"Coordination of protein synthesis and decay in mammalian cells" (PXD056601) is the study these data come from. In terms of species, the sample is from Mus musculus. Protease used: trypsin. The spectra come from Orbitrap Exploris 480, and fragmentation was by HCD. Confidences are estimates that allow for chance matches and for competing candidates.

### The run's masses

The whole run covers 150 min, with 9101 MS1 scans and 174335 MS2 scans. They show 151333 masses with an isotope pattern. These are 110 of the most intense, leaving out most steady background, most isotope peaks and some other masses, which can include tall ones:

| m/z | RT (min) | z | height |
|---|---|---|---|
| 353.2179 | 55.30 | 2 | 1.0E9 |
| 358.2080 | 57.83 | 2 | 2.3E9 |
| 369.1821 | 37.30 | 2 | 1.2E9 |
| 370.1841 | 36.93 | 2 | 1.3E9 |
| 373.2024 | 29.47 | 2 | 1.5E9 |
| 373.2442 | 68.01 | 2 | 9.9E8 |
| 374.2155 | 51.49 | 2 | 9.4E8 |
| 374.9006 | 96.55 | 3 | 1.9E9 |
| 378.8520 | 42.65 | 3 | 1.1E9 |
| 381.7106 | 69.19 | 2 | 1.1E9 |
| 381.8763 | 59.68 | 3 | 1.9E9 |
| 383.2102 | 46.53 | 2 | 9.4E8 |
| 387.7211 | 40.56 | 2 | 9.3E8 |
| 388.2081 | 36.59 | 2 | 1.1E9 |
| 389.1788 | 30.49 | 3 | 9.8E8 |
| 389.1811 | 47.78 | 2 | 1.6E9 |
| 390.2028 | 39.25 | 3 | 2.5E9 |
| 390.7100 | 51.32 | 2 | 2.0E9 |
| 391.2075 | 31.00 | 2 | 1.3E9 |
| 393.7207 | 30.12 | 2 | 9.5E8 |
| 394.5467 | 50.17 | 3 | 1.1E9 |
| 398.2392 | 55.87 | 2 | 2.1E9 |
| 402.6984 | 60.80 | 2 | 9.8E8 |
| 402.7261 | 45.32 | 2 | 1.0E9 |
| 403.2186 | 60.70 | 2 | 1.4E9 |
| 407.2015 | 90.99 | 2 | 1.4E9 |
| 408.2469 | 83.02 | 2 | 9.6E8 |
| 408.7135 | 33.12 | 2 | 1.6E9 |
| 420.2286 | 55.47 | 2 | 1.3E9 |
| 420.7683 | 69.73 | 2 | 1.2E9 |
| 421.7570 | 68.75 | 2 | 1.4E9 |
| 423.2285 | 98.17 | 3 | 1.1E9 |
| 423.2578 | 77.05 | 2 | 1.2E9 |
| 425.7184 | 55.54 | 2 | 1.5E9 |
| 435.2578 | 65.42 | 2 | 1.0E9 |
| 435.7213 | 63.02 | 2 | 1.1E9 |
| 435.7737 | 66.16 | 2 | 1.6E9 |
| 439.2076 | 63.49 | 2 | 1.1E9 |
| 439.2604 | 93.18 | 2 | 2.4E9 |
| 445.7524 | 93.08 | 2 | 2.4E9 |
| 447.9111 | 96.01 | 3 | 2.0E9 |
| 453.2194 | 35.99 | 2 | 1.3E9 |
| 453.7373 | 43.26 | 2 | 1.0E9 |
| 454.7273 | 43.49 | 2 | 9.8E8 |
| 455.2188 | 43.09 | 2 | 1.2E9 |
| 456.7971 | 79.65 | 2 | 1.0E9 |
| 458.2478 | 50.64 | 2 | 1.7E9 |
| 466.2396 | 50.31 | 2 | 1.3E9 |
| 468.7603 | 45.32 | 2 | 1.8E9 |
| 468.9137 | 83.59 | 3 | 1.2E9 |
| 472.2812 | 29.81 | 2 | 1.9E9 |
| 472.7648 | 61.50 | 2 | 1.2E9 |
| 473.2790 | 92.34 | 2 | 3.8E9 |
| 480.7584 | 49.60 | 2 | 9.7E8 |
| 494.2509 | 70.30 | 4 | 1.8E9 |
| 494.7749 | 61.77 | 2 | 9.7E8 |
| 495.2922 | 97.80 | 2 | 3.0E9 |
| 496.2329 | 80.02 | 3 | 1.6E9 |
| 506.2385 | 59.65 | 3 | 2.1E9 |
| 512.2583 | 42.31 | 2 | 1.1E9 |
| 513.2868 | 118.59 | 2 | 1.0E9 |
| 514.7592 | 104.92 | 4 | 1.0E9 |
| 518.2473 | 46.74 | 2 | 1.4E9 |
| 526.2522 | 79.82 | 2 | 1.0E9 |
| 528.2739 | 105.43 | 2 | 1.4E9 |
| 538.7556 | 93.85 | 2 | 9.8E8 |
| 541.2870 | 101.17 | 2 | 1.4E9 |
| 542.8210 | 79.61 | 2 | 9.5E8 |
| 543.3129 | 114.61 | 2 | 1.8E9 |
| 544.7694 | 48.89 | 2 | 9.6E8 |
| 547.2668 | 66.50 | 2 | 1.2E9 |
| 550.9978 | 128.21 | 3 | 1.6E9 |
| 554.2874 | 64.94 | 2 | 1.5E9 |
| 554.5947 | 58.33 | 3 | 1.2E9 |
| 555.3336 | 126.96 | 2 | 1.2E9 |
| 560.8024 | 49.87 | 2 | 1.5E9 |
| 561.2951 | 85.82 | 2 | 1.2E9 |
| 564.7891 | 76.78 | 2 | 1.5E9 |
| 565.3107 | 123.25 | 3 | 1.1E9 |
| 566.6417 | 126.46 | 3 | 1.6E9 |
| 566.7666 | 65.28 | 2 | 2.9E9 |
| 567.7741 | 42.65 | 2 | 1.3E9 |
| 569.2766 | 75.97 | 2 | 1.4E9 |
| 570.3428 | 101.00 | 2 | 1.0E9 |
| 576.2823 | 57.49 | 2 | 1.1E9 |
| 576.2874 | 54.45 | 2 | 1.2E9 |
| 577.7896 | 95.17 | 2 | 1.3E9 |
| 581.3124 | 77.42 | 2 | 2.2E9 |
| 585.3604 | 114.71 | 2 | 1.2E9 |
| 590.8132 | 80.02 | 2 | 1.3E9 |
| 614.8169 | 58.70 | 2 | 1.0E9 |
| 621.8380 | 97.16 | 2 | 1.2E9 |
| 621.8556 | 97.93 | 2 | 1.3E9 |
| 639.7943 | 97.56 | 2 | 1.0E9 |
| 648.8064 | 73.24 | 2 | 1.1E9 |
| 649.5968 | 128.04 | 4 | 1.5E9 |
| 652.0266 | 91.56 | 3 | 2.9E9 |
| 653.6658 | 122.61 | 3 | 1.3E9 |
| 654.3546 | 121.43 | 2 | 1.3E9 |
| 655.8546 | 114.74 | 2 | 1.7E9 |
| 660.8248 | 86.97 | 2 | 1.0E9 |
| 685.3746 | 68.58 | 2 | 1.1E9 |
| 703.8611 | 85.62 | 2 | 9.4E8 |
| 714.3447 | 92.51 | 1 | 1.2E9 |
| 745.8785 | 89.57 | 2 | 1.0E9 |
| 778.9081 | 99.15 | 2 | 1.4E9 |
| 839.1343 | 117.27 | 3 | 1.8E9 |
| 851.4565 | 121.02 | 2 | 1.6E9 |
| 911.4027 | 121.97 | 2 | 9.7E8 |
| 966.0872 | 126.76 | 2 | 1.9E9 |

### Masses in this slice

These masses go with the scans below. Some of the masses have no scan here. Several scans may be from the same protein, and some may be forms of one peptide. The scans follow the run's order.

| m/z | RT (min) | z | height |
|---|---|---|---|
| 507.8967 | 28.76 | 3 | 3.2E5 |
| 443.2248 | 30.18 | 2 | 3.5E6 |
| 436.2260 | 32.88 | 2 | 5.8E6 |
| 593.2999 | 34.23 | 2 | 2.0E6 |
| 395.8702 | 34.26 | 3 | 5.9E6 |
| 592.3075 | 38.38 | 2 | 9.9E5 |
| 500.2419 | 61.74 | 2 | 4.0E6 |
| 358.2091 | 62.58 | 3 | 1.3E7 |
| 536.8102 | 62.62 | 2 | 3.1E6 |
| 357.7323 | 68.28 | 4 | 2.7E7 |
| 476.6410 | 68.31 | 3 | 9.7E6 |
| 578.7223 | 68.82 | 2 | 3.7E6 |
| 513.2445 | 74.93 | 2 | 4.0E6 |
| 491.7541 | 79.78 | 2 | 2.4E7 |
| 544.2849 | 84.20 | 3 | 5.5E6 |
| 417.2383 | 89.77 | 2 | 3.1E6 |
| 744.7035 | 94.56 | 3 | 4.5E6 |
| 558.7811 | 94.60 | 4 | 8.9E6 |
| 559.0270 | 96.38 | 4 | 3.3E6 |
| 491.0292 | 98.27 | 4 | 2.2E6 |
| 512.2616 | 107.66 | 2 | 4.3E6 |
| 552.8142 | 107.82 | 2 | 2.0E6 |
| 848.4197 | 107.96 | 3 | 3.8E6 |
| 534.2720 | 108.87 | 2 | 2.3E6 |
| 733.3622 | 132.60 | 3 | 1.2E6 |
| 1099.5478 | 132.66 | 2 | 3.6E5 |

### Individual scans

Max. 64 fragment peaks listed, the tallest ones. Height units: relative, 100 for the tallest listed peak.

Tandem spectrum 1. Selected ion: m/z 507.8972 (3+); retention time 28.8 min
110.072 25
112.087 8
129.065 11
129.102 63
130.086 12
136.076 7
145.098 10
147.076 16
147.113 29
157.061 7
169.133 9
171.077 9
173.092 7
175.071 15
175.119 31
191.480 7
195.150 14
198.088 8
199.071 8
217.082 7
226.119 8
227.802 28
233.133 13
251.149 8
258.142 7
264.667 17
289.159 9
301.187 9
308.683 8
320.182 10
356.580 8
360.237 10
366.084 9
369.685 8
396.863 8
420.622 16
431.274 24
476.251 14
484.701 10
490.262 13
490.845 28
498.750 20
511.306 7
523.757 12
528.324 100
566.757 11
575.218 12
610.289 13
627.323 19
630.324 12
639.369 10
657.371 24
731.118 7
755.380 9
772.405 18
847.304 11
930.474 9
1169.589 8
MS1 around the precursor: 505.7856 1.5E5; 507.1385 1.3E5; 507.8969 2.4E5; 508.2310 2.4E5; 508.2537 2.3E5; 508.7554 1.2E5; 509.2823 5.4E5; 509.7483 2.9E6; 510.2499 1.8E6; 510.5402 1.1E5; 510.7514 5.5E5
Leading candidate: QSSSSDGTDEPAGKR
Certainty: 0.99
Ion assignments:
- immonium R-NH3, 112.09
- y(1), 175.12
- b(2)-H2O, 198.09
- b(2)-NH3, 199.07
- int. PAG, 226.12
- y(5)²⁺, 264.67
- y(6)-H2O²⁺, 320.18
- y(3), 360.24
- y(4), 431.27
- y(5)-NH3, 511.31
- y(5), 528.32
- y(11)²⁺, 566.76
- y(12)²⁺, 610.29
- y(6)-H2O, 639.37
- y(6), 657.37
- y(7)-NH3, 755.38
- y(7), 772.41
- b(9)-H2O, 847.30
- y(9), 930.47

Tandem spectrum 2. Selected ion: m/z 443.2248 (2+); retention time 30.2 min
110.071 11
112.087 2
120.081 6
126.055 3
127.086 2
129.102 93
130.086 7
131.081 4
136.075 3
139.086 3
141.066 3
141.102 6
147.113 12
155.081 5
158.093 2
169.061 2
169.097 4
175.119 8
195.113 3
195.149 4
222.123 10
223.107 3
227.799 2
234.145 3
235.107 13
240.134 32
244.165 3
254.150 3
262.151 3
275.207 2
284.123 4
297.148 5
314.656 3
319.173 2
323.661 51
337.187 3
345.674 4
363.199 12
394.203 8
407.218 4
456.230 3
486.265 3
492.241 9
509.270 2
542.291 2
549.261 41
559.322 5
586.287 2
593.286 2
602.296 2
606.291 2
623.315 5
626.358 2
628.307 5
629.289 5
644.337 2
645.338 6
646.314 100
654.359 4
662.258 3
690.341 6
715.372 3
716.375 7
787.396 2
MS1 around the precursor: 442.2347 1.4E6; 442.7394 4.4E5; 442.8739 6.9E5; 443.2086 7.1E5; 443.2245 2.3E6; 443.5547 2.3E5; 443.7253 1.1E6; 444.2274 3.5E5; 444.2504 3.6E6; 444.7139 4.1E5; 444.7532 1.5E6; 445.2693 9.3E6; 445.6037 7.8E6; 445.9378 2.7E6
Leading candidate: [Gln->pyro-Glu]-QKPGETSR
Certainty: 0.99
Ion assignments:
- immonium R-NH3, 112.09
- int. PG-CO, 127.09
- int. PG, 155.08
- y(1)-NH3, 158.09
- y(1), 175.12
- b(2)-H2O, 222.12
- b(2)-NH3, 223.11
- b(2), 240.13
- y(2), 262.15
- int. PGE, 284.12
- y(6)-H2O²⁺, 314.66
- b(3)-H2O, 319.17
- y(6)²⁺, 323.66
- b(3), 337.19
- y(3), 363.20
- y(4), 492.24
- y(5), 549.26
- b(6)-H2O, 606.29
- y(6)-H2O, 628.31
- y(6)-NH3, 629.29
- y(6), 646.31

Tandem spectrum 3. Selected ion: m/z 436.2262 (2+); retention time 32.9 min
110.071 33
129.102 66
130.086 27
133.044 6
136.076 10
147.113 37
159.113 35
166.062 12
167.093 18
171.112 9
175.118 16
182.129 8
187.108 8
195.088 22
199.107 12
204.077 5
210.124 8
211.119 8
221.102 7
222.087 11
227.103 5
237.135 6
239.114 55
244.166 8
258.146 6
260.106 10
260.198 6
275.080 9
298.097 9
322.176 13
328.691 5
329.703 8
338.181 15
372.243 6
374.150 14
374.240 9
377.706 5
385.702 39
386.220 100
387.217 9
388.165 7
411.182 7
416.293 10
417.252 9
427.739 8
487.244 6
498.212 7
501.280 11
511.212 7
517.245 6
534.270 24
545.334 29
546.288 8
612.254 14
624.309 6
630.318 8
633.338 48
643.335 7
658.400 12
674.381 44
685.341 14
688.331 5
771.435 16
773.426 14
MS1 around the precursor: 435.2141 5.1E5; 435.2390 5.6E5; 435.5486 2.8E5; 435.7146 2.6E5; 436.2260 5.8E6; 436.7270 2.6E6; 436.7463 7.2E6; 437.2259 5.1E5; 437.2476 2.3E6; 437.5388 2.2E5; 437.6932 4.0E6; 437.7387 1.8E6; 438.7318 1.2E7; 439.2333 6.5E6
Leading candidate: THVC[Carbamidomethyl]NLK
Certainty: 0.99
Ion assignments:
- immonium H, 110.07
- y(1)-H2O, 129.10
- y(1)-NH3, 130.09
- immonium C(cam), 133.04
- y(1), 147.11
- a(2), 211.12
- b(2)-H2O, 221.10
- b(2), 239.11
- y(2), 260.20
- b(3), 338.18
- int. VC[Carbamidomethyl]N, 374.15
- y(3), 374.24
- y(6)²⁺, 385.70
- int. C[Carbamidomethyl]NL, 388.17
- b(4), 498.21
- y(4)-NH3, 517.25
- y(4), 534.27
- b(5), 612.25
- y(5), 633.34

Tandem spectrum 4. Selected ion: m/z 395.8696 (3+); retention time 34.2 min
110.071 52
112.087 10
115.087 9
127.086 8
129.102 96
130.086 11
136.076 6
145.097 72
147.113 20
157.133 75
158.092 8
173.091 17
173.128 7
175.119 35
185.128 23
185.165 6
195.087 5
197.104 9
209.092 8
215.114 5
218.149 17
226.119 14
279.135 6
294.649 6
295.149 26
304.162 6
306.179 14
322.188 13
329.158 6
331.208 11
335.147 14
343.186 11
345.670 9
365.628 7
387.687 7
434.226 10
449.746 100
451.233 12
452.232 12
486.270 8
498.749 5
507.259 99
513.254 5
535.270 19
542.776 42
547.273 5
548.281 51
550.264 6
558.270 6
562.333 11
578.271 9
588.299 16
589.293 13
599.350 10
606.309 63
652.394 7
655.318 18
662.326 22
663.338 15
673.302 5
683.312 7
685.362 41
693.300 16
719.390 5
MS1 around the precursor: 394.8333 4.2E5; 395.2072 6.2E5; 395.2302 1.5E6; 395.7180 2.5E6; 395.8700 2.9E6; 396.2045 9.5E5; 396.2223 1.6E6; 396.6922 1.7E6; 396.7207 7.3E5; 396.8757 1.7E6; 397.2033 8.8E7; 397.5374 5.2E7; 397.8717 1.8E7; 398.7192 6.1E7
Leading candidate: TADGRPQEVGR
Certainty: 0.99
Ion assignments:
- immonium R-NH3, 112.09
- a(2), 145.10
- y(1)-NH3, 158.09
- b(2), 173.09
- y(1), 175.12
- y(2)-NH3, 215.11
- int. DGR, 329.16
- y(3), 331.21
- y(6)²⁺, 343.19
- y(8)²⁺, 449.75
- y(9)-NH3²⁺, 498.75
- y(9)²⁺, 507.26
- y(10)²⁺, 542.78
- y(6), 685.36

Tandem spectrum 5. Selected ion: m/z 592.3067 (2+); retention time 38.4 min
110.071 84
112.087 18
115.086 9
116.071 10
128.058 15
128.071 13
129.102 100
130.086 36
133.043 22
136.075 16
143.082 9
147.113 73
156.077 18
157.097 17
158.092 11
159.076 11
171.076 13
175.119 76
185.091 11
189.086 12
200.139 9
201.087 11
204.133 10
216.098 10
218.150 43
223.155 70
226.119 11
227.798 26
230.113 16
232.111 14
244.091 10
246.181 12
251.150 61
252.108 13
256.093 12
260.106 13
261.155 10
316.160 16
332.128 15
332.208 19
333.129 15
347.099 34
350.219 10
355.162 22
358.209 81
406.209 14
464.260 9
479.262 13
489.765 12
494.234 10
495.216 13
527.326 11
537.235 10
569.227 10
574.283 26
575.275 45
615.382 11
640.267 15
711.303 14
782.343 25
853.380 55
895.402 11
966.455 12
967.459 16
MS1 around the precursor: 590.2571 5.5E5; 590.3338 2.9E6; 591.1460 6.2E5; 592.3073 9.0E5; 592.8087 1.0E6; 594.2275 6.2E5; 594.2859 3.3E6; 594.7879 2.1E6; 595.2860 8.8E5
Leading candidate: STQDHAAAAIAK
Certainty: 0.99
Ion assignments:
- immonium H, 110.07
- y(1)-H2O, 129.10
- y(1)-NH3, 130.09
- y(1), 147.11
- b(2)-H2O, 171.08
- b(2), 189.09
- y(2)-H2O, 200.14
- y(2), 218.15
- y(6)-NH3, 527.33
- b(5), 569.23
- y(7), 615.38
- b(6), 640.27
- b(7), 711.30
- b(8), 782.34
- b(9), 853.38
- b(10), 966.46

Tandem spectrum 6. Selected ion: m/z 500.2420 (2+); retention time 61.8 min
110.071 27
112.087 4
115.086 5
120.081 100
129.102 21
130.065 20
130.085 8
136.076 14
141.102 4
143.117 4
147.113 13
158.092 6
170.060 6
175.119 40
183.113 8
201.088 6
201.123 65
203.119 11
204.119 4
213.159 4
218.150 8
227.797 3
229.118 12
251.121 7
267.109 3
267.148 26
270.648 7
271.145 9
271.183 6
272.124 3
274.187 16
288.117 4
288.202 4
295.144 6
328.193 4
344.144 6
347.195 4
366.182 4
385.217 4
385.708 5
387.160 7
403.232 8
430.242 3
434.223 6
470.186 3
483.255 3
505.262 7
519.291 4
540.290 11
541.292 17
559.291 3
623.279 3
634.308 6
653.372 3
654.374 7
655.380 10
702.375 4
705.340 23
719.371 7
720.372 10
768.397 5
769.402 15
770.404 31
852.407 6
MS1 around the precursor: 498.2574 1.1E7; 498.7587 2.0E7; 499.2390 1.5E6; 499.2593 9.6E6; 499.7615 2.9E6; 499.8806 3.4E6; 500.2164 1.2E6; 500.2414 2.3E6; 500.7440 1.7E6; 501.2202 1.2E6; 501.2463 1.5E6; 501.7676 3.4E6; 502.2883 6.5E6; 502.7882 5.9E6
Leading candidate: FFAEASEAK
Certainty: 0.99
Ion assignments:
- immonium F, 120.08
- y(1)-H2O, 129.10
- y(1)-NH3, 130.09
- y(1), 147.11
- y(2)-NH3, 201.12
- y(2), 218.15
- a(2), 267.15
- int. AEA, 272.12
- int. EAS, 288.12
- b(2), 295.14
- y(3), 347.20
- b(3), 366.18
- y(4), 434.22
- y(5), 505.26
- y(6), 634.31
- y(7), 705.34
- y(8), 852.41
Probably mixed in: DIDIHEVR [z=2] - y(1) 175.12, b(2) 229.12, y(2) 274.19, b(3) 344.14, y(3) 403.23, y(4) 540.29, y(5) 653.37, y(6) 768.40

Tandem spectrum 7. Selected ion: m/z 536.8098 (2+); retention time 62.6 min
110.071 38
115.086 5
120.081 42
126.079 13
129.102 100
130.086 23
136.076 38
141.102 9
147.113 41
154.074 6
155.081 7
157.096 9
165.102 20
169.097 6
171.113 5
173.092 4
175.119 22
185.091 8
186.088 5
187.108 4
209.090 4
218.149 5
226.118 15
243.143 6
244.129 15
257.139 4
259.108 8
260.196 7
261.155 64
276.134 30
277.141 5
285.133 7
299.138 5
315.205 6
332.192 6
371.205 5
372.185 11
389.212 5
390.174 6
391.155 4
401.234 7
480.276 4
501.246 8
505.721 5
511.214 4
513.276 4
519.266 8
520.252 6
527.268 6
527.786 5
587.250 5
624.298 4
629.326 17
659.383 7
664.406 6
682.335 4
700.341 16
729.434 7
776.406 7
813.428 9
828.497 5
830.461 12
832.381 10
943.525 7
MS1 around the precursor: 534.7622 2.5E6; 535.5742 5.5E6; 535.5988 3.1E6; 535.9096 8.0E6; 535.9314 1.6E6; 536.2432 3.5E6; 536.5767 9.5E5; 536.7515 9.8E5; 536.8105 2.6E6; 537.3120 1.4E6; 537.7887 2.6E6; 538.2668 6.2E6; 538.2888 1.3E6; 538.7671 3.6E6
Leading candidate: LGTHYQIIK
Certainty: 0.99
Ion assignments:
- immonium H, 110.07
- y(1)-H2O, 129.10
- y(1)-NH3, 130.09
- immonium Y, 136.08
- y(1), 147.11
- b(2), 171.11
- y(2), 260.20
- y(6)²⁺, 401.23
- y(8)²⁺, 480.28
- y(5), 664.41
- b(6)-H2O, 682.34
- b(6), 700.34
- b(7), 813.43

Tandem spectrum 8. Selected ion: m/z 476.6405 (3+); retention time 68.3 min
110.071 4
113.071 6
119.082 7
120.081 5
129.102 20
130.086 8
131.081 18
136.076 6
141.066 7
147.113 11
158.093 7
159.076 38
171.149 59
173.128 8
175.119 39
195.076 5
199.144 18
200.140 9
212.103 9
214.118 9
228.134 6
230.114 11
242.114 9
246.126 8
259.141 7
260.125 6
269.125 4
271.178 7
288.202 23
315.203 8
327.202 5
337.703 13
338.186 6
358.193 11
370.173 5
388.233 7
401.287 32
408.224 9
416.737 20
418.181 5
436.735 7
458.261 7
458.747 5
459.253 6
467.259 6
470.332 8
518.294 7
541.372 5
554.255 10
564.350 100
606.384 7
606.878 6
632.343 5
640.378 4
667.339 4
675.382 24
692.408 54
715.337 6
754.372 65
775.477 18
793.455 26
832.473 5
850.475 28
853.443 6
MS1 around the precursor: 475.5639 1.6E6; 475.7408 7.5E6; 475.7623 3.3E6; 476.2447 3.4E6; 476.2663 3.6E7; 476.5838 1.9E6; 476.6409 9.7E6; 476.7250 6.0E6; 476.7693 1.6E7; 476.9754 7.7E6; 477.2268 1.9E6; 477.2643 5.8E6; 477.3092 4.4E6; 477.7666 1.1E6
Leading candidate: VVQVVKPHAPLIK
Certainty: 0.99
Ion assignments:
- immonium H, 110.07
- y(1)-H2O, 129.10
- y(1)-NH3, 130.09
- y(1), 147.11
- a(2), 171.15
- b(2), 199.14
- b(3), 327.20
- y(4), 470.33
- y(5), 541.37
- y(11)-NH3²⁺, 606.88
- y(7), 775.48
Probably mixed in: VVSLSEYR [z=2] - y(1) 175.12, y(4) 554.26, y(5) 667.34, y(6) 754.37, y(7) 853.44

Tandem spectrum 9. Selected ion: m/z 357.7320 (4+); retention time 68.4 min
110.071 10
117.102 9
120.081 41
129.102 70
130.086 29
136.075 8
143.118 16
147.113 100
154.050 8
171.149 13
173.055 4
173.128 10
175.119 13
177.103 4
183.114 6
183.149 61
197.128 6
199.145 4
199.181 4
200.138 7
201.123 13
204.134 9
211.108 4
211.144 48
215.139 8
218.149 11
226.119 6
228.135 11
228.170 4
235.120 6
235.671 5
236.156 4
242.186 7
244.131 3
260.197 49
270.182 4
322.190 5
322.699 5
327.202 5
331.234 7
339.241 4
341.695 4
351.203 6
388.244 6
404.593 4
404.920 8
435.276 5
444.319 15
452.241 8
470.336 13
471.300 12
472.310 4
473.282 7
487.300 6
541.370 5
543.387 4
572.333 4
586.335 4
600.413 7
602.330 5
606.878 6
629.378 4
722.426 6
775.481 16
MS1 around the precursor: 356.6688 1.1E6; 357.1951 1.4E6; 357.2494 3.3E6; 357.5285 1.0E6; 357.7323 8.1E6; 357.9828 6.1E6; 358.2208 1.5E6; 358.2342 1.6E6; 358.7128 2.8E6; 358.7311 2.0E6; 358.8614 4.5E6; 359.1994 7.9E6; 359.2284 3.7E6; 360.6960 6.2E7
The same neutral mass as scan 8, at another charge and at about the same time. The peaks in common include that scan's b(2), b(3), y(1), y(4), y(5) and y(7).
Leading candidate: VVQVVKPHAPLIK
Certainty: 0.99
Ion assignments:
- immonium H, 110.07
- y(1)-H2O, 129.10
- y(1)-NH3, 130.09
- y(1), 147.11
- a(2), 171.15
- b(2), 199.15
- y(4)²⁺, 235.67
- y(2)-H2O, 242.19
- y(2), 260.20
- b(3), 327.20
- y(7)²⁺, 388.24
- b(8)-H2O²⁺, 435.28
- y(4), 470.34
- y(5), 541.37
- y(11)-NH3²⁺, 606.88
- int. PHAPLI, 629.38
- y(7), 775.48

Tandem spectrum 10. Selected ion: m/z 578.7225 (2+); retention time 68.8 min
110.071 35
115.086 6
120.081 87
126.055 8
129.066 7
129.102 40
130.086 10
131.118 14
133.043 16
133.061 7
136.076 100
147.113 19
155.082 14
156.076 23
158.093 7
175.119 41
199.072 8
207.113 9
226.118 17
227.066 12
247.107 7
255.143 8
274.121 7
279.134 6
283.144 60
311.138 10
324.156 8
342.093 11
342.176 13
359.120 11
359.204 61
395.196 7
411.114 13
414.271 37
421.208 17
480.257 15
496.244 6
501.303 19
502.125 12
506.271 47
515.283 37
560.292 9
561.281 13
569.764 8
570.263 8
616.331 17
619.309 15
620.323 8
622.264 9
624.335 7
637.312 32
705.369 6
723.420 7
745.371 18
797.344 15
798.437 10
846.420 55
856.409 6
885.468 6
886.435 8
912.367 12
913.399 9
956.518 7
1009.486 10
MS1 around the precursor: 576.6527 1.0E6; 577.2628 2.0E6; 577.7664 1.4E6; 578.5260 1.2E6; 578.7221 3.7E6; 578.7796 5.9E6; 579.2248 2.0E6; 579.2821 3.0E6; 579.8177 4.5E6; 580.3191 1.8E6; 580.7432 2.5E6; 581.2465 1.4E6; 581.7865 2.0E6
Leading candidate: EDDC[Carbamidomethyl]MFPSR
Certainty: 0.99
Ion assignments:
- immonium F, 120.08
- immonium C(cam), 133.04
- y(1)-NH3, 158.09
- y(1), 175.12
- b(2)-H2O, 227.07
- b(3)-H2O, 342.09
- y(3)-NH3, 342.18
- y(3), 359.20
- b(4)-H2O, 502.13
- y(4), 506.27
- y(5), 637.31
- y(6), 797.34
- y(7), 912.37
Probably mixed in: FYTEDSPGLK [z=2] - y(1) 147.11, b(2) 311.14, y(4) 414.27, y(5) 501.30, y(6) 616.33, y(7) 745.37, y(8) 846.42, y(9) 1009.49

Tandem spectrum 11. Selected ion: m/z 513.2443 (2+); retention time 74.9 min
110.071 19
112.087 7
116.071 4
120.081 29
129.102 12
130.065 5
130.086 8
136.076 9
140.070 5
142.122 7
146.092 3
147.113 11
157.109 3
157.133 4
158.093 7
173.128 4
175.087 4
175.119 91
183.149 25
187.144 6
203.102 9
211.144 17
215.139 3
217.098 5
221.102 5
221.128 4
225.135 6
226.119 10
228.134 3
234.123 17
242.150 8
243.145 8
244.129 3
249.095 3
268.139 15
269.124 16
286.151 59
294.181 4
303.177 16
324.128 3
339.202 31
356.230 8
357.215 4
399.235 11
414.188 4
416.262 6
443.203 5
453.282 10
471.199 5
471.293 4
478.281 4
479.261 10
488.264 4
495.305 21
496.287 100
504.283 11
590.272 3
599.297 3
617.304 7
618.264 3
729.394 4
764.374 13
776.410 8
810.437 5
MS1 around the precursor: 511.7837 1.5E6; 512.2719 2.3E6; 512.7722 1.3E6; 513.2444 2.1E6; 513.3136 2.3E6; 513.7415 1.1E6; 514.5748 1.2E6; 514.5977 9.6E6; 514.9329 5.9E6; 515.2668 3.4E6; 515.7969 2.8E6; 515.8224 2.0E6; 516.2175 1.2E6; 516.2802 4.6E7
Leading candidate: NFFEGHFK
Certainty: 0.99
Ion assignments:
- immonium H, 110.07
- immonium F, 120.08
- y(1)-H2O, 129.10
- y(1)-NH3, 130.09
- y(1), 147.11
- a(2), 234.12
- y(2), 294.18
- y(4), 488.26
- y(5)-H2O, 599.30
- y(5), 617.30
- y(6), 764.37

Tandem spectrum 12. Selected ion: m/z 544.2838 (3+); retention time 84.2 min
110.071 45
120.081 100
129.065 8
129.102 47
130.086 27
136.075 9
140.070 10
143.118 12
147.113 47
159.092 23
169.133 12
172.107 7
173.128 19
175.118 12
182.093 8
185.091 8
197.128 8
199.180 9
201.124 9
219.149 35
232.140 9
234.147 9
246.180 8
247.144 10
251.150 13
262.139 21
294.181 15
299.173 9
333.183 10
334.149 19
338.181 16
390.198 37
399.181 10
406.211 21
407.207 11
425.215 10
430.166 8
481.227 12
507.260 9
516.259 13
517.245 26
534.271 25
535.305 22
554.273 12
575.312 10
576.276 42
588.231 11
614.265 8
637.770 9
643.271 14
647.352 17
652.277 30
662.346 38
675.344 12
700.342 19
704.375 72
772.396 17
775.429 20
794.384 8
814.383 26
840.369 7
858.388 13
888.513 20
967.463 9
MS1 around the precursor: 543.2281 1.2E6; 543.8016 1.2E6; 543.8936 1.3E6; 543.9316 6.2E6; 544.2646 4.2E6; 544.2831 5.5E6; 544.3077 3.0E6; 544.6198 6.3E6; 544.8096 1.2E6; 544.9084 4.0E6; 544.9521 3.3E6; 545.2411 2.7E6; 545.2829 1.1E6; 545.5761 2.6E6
Leading candidate: SIHSFQNLGIQC[Carbamidomethyl]VK
Certainty: 0.99
Ion assignments:
- immonium H, 110.07
- immonium F, 120.08
- y(1)-H2O, 129.10
- y(1)-NH3, 130.09
- y(1), 147.11
- a(2), 173.13
- b(2), 201.12
- y(2), 246.18
- int. IH, 251.15
- int. GIQ, 299.17
- b(3), 338.18
- b(7)-NH3²⁺, 399.18
- y(3), 406.21
- b(4)-H2O, 407.21
- b(4), 425.22
- y(4)-H2O, 516.26
- y(4)-NH3, 517.25
- y(4), 534.27
- b(5)-H2O, 554.27
- y(5), 647.35
- b(6), 700.34
- y(6), 704.38
- y(13)²⁺, 772.40
- b(7), 814.38
- b(9)-NH3, 967.46
Probably mixed in: FVIHC[Carbamidomethyl]NSPVWGADK [z=3] - b(2) 247.14, y(2) 262.14, y(4) 390.20, y(5) 576.28, y(6) 675.34, b(7) 858.39

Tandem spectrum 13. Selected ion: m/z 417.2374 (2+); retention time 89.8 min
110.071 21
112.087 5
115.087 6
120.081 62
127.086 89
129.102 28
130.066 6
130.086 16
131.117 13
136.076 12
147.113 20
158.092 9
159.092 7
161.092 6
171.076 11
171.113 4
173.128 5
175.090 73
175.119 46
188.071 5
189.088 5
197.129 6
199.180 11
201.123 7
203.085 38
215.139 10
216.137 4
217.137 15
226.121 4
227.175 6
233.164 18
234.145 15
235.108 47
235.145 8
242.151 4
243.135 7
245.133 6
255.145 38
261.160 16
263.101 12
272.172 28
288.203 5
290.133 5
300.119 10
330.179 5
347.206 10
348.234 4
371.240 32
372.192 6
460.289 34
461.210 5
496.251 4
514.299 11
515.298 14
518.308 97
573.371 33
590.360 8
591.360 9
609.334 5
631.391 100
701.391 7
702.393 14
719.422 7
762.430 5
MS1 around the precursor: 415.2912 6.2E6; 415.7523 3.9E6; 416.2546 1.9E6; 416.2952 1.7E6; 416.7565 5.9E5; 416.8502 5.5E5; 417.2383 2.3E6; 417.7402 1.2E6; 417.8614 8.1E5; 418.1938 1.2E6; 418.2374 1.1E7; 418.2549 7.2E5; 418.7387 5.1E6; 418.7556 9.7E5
Leading candidate: AMLFVPR
Certainty: 0.99
Ion assignments:
- immonium R-NH3, 112.09
- immonium F, 120.08
- y(1)-NH3, 158.09
- a(2), 175.09
- y(1), 175.12
- int. VP, 197.13
- b(2), 203.09
- int. ML-CO, 217.14
- int. LF-CO, 233.16
- int. ML, 245.13
- y(2)-NH3, 255.15
- int. LF, 261.16
- y(2), 272.17
- y(3), 371.24
- y(4), 518.31
- y(5), 631.39
- y(6), 762.43

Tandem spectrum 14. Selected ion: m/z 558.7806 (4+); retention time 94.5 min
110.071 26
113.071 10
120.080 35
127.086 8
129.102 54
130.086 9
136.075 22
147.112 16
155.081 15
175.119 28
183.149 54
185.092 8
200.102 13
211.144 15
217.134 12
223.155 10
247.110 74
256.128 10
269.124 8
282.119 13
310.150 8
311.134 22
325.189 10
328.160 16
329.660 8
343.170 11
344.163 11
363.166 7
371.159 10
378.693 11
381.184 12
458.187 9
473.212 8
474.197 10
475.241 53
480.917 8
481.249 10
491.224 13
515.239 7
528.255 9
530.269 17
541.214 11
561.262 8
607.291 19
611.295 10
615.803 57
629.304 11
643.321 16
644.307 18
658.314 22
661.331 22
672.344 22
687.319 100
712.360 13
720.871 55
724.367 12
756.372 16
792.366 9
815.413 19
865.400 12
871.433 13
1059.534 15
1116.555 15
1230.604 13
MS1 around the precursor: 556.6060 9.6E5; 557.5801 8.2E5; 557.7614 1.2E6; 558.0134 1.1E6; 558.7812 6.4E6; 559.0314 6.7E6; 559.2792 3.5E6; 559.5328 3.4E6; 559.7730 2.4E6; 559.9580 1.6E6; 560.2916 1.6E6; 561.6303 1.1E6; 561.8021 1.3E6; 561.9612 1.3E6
Leading candidate: QAQYLGMPINGPFKPDHYR
Certainty: 0.99
Ion assignments:
- immonium H, 110.07
- immonium F, 120.08
- int. GP-CO, 127.09
- immonium Y, 136.08
- int. GP, 155.08
- y(1), 175.12
- int. PI-CO, 183.15
- b(2), 200.10
- int. PI, 211.14
- int. NGP, 269.12
- b(3)-H2O, 310.15
- b(3)-NH3, 311.13
- int. PIN, 325.19
- b(3), 328.16
- y(5)²⁺, 344.16
- int. AQY, 363.17
- b(4)-H2O, 473.21
- b(4)-NH3, 474.20
- y(3), 475.24
- y(12)³⁺, 480.92
- y(12)³⁺ iso1, 481.25
- b(4), 491.22
- y(8)²⁺, 530.27
- y(10)-NH3²⁺, 607.29
- y(10)²⁺, 615.80
- b(6)-H2O, 643.32
- b(6)-NH3, 644.31
- b(6), 661.33
- y(11)²⁺, 672.34
- y(5), 687.32
- y(12)-NH3²⁺, 712.36
- y(12)²⁺, 720.87
- b(7), 792.37
- y(6), 815.41
- y(8), 1059.53
- b(10), 1116.56
- y(10), 1230.60

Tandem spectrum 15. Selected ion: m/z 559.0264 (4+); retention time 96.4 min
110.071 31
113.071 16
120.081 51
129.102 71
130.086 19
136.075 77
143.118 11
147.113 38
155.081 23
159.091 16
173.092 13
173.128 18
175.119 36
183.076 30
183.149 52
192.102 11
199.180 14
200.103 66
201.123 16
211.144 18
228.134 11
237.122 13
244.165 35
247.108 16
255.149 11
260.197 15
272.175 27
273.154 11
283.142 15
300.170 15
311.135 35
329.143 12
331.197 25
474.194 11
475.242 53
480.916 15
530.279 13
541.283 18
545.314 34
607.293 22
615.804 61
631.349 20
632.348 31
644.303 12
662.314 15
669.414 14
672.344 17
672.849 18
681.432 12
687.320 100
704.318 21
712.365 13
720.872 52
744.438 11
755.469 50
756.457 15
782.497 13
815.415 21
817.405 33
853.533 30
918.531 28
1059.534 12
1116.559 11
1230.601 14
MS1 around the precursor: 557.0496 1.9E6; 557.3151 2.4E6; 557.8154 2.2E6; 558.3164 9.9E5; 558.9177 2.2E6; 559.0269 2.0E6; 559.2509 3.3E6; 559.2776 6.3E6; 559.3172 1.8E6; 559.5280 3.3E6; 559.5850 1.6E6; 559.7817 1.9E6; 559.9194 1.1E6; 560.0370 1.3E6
Compared with scan 14, the neutral mass is about 0.98 Da heavier. Recurring here: that scan's y(5), y(6), y(8), y(10), y(10)²⁺, y(11)²⁺, y(12)²⁺ and y(12)³⁺. Shifted by that mass: scan 14's b(3) to 329.14, b(6) to 662.31.
Leading candidate: QAQ[Deamidated]YLGMPINGPFKPDHYR
Certainty: 0.75
Also possible: Q[Deamidated]AQYLGMPINGPFKPDHYR (0.20)
These differ only in where the modification sits.
Ion assignments, assuming the first:
- immonium H, 110.07
- immonium F, 120.08
- immonium Y, 136.08
- int. GP, 155.08
- y(1), 175.12
- b(2)-NH3, 183.08
- int. PI-CO, 183.15
- b(2), 200.10
- int. PI, 211.14
- int. IN, 228.13
- b(3)-H2O, 311.14
- b(3), 329.14
- b(4)-H2O, 474.19
- y(3), 475.24
- y(12)³⁺, 480.92
- y(10)-NH3²⁺, 607.29
- y(10)²⁺, 615.80
- b(6)-H2O, 644.30
- b(6), 662.31
- y(11)²⁺, 672.34
- y(11)²⁺ iso1, 672.85
- y(5), 687.32
- y(12)-NH3²⁺, 712.37
- y(12)²⁺, 720.87
- y(6), 815.42
- y(8), 1059.53
- y(9), 1116.56
- y(10), 1230.60

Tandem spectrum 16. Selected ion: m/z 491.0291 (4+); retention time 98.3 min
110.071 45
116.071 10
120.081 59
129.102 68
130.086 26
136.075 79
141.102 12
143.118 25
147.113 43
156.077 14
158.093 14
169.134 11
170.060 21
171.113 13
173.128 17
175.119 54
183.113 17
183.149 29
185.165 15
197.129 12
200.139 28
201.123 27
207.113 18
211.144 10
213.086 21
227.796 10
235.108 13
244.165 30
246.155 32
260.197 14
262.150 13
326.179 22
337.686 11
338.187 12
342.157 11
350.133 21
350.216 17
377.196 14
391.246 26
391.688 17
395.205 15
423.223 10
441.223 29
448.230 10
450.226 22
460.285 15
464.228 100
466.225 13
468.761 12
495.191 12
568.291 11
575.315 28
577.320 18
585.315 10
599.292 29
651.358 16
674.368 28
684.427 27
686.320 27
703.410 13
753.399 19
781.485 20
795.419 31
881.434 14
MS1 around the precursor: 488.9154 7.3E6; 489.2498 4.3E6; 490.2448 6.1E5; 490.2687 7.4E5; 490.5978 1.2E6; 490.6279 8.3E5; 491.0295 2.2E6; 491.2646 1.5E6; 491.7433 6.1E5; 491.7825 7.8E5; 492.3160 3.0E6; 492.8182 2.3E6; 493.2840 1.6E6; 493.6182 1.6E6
Leading candidate: VPGHHNGVTIPAPPLDVLK
Certainty: 0.90
Ion assignments:
- immonium H, 110.07
- y(1)-H2O, 129.10
- y(1)-NH3, 130.09
- y(1), 147.11
- a(2), 169.13
- b(2), 197.13
- y(2), 260.20
- b(10)³⁺, 338.19
- y(7)²⁺, 391.25
- int. PPLD, 423.22
- b(9)-H2O²⁺, 441.22
- b(9)²⁺, 450.23
- y(6), 684.43
- y(7), 781.49
- b(9)-H2O, 881.43

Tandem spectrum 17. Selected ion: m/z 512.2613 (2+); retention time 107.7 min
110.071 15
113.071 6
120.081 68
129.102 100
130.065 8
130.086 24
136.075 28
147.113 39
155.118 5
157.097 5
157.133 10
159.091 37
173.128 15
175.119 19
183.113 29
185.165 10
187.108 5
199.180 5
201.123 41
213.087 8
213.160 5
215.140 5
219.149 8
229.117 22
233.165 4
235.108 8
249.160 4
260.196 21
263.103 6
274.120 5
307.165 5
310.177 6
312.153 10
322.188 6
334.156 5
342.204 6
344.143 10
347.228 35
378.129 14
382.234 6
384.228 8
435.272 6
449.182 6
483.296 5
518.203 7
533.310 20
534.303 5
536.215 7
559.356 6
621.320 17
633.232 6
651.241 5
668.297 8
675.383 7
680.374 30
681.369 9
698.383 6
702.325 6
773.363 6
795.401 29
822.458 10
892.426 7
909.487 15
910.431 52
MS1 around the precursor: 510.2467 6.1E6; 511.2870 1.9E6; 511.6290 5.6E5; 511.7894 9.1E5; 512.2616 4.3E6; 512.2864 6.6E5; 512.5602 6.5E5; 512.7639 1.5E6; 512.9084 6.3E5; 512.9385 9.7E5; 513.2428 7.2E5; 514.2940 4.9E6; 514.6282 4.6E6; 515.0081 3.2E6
Leading candidate: LDDFWSLK
Certainty: 0.99
Ion assignments:
- immonium F, 120.08
- y(1)-H2O, 129.10
- y(1)-NH3, 130.09
- y(1), 147.11
- immonium W, 159.09
- a(2), 201.12
- b(2), 229.12
- int. DF-CO, 235.11
- y(2), 260.20
- int. DF, 263.10
- int. WS, 274.12
- int. FW, 334.16
- b(3), 344.14
- y(3), 347.23
- int. DDF, 378.13
- int. DFW, 449.18
- y(4), 533.31
- int. DFWS, 536.22
- y(5), 680.37
- y(6), 795.40
- y(7)-H2O, 892.43
- y(7), 910.43

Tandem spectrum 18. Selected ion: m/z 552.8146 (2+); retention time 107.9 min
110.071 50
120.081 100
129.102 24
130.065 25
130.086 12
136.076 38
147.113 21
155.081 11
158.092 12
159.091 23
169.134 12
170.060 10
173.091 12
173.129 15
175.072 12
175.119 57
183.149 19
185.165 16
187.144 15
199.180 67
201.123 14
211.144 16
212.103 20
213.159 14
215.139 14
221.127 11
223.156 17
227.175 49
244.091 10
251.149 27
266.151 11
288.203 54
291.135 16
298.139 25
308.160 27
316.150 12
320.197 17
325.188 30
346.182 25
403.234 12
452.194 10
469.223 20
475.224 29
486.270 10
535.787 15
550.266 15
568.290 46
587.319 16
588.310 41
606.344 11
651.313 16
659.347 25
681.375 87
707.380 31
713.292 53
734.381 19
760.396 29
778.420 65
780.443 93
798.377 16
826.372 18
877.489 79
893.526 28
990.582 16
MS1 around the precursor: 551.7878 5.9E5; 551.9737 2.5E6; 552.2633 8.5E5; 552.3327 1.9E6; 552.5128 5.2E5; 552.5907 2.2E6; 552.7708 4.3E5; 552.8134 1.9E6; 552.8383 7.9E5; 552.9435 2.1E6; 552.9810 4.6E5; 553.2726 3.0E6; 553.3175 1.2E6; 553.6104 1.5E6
Leading candidate: NPLVLVYMR
Certainty: 0.99
Ion assignments:
- immonium Y, 136.08
- y(1)-NH3, 158.09
- y(1), 175.12
- b(2), 212.10
- b(3)-NH3, 308.16
- b(3), 325.19
- y(3)-NH3, 452.19
- y(3), 469.22
- y(4), 568.29
- y(5), 681.38
- y(6), 780.44
- y(7), 893.53
- y(8), 990.58
Probably mixed in: HLTMDDLATALEGNR [z=3] - b(2) 251.15, y(3) 346.18, y(4) 475.22, y(5) 588.31, y(6) 659.35, b(6) 713.29, y(7) 760.40, b(7) 826.37

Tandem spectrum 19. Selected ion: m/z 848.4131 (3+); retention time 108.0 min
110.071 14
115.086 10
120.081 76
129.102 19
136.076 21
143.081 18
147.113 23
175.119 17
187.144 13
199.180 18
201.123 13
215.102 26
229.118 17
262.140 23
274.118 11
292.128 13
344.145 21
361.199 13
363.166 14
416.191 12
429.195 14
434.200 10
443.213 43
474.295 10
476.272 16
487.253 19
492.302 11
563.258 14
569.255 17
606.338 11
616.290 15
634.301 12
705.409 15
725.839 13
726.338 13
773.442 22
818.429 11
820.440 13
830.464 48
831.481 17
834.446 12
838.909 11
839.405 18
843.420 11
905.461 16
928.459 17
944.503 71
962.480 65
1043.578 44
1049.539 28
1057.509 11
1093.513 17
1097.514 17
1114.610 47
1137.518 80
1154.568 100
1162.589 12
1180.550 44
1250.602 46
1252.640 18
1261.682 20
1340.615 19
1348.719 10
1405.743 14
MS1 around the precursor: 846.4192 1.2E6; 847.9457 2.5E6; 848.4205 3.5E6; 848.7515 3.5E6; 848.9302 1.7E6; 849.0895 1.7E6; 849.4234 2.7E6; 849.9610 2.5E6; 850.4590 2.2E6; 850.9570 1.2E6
Leading candidate: AAIVHNVDSDDLISMGSNDIDTLK
Certainty: 0.99
Ion assignments:
- immonium H, 110.07
- a(2), 115.09
- y(1)-H2O, 129.10
- b(2), 143.08
- y(1), 147.11
- int. DDL, 344.15
- y(4), 476.27
- b(5), 492.30
- b(11)²⁺, 569.26
- b(6), 606.34
- b(7), 705.41
- y(7), 818.43
- b(8), 820.44
- y(8), 905.46
- y(9), 962.48
- y(10), 1093.51
- b(11), 1137.52
- y(11), 1180.55
- b(12), 1250.60
Probably mixed in: AAFGSFAVNGPTTLVDK [z=2] - y(2) 262.14, y(4) 474.30, y(7) 773.44, y(8) 830.46, y(9) 944.50, y(10) 1043.58, y(11) 1114.61, y(12) 1261.68, y(13) 1348.72

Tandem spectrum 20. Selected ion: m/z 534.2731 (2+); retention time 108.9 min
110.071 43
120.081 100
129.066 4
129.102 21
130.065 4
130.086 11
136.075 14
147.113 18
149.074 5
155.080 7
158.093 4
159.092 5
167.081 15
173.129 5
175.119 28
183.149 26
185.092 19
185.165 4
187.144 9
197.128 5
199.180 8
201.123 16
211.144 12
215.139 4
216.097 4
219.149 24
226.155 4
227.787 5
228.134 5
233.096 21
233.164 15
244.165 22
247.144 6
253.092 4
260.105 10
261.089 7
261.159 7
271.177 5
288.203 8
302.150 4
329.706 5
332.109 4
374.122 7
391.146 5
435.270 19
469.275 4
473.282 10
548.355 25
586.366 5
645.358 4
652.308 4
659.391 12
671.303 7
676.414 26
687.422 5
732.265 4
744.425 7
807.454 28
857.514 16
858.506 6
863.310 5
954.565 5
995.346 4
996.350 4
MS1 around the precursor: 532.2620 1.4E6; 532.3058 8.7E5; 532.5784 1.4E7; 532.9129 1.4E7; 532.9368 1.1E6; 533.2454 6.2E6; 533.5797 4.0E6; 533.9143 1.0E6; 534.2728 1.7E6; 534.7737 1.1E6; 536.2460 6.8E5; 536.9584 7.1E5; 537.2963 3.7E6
Leading candidate: EMMQLFIR
Certainty: 0.99
Ion assignments:
- immonium F, 120.08
- y(1)-NH3, 158.09
- y(1), 175.12
- a(2), 233.10
- b(2), 261.09
- y(2)-NH3, 271.18
- y(2), 288.20
- b(3)-H2O, 374.12
- int. MMQ, 391.15
- y(3), 435.27
- y(4), 548.36
- y(5)-NH3, 659.39
- y(5), 676.41
- y(6), 807.45

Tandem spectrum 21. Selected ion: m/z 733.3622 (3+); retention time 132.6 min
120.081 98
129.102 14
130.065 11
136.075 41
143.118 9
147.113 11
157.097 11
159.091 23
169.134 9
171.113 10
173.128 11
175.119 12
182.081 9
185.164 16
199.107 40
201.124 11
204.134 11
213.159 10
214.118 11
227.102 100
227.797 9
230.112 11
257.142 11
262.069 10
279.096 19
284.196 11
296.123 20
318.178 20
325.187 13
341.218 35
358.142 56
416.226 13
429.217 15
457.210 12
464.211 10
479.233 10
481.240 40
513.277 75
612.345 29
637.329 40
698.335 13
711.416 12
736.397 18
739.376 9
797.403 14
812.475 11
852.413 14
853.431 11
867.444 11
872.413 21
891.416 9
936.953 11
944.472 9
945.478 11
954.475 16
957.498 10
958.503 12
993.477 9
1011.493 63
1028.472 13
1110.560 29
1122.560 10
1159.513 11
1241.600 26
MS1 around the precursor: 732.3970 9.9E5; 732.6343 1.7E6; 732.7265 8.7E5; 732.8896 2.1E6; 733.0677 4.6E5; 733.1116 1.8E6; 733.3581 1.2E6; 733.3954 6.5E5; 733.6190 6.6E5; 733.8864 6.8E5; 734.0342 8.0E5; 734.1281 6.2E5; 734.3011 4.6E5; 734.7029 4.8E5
Leading candidate: TQLFDTLVNFFPDSMTPPK
Certainty: 0.90
Ion assignments:
- immonium F, 120.08
- y(1)-H2O, 129.10
- y(1), 147.11
- y(3)²⁺, 171.11
- b(2), 230.11
- b(3)-H2O, 325.19
- y(3), 341.22
- y(14)²⁺, 797.40
- y(8), 872.41

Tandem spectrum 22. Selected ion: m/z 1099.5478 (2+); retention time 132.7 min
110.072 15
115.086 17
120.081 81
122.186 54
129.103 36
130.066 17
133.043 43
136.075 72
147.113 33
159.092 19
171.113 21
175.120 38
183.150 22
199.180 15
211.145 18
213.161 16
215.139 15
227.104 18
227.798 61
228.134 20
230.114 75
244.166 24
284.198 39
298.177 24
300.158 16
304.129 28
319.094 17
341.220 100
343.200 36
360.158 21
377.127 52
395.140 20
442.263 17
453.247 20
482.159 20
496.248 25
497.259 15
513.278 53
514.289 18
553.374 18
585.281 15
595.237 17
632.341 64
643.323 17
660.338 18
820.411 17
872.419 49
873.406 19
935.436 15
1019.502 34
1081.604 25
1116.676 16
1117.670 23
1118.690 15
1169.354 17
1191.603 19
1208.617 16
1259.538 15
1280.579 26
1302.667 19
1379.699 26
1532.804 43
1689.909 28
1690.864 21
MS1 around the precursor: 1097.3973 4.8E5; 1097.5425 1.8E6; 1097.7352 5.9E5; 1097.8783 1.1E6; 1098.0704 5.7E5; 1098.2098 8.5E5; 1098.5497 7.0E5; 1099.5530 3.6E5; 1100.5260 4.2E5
Same neutral mass as scan 21, at another charge and at about the same time. The peaks in common include that scan's b(2), y(1), y(3) and y(8).
Leading candidate: TQLFDTLVNFFPDSMTPPK
Certainty: 0.99
Ion assignments:
- immonium F, 120.08
- y(1)-H2O, 129.10
- y(1), 147.11
- b(2), 230.11
- y(2), 244.17
- y(3), 341.22
- b(3), 343.20
- int. FPD, 360.16
- y(4), 442.26
- y(6)-NH3, 643.32
- y(6), 660.34
- y(8), 872.42
- y(9), 1019.50
- y(11), 1280.58

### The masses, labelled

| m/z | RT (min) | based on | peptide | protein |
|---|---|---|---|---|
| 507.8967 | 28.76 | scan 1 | QSSSSDGTDEPAGKR | Arb2a |
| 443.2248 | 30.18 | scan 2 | [Gln->pyro-Glu]-QKPGETSR | Sub1 |
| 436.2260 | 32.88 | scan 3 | THVC[Carbamidomethyl]NLK | Mkln1 |
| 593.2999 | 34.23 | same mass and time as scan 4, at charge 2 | TADGRPQEVGR | Itga5 |
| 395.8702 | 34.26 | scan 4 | TADGRPQEVGR | Itga5 |
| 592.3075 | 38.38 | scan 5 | STQDHAAAAIAK | Ahcy |
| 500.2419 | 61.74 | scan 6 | FFAEASEAK | Arb2a |
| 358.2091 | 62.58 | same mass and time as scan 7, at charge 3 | LGTHYQIIK | Poglut1 |
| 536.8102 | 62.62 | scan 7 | LGTHYQIIK | Poglut1 |
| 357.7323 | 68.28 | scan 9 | VVQVVKPHAPLIK | Kgd4 |
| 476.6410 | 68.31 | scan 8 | VVQVVKPHAPLIK | Kgd4 |
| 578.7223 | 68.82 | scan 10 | EDDC[Carbamidomethyl]MFPSR | Poglut1 |
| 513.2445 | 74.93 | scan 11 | NFFEGHFK | Gemin4 |
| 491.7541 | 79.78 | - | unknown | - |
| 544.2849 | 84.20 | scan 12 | SIHSFQNLGIQC[Carbamidomethyl]VK | Rela |
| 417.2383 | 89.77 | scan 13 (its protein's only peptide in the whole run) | AMLFVPR | Xpnpep3 (rests on one peptide) |
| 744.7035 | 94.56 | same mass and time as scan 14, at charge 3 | QAQYLGMPINGPFKPDHYR | Ahcy |
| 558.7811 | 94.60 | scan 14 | QAQYLGMPINGPFKPDHYR | Ahcy |
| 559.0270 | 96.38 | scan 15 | QAQ[Deamidated]YLGMPINGPFKPDHYR (site uncertain) | Ahcy |
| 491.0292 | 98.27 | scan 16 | VPGHHNGVTIPAPPLDVLK | Brd1 (or a close relative) |
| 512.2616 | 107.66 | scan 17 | LDDFWSLK | Mkln1 |
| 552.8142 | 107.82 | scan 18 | NPLVLVYMR | Otud6b |
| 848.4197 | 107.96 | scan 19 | AAIVHNVDSDDLISMGSNDIDTLK | Rnf13 |
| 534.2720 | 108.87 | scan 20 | EMMQLFIR | Arb2a |
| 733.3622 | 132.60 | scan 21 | TQLFDTLVNFFPDSMTPPK | Mkln1 |
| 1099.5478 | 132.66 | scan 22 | TQLFDTLVNFFPDSMTPPK | Mkln1 |

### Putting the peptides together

- Scans 1, 6 and 20: 3 peptides of Cotranscriptional regulator ARB2A (Arb2a, Q3TNH5). These scans cover residues 214-228, 256-263 and 389-397 of its 417 residues.
- Scans 3, 17, 21 and 22: 3 peptides of Muskelin (Mkln1, O89050). These scans cover residues 79-85, 615-622 and 708-726 of its 735 residues.
- Scans 5, 14 and 15: 2 peptides of Adenosylhomocysteinase (Ahcy, P50247). These scans cover residues 83-94 and 413-431 of its 432 residues.
- Scans 7 and 10: 2 peptides of Protein O-glucosyltransferase 1 (Poglut1, Q8BYB9). These scans cover residues 85-93 and 99-107 of its 392 residues.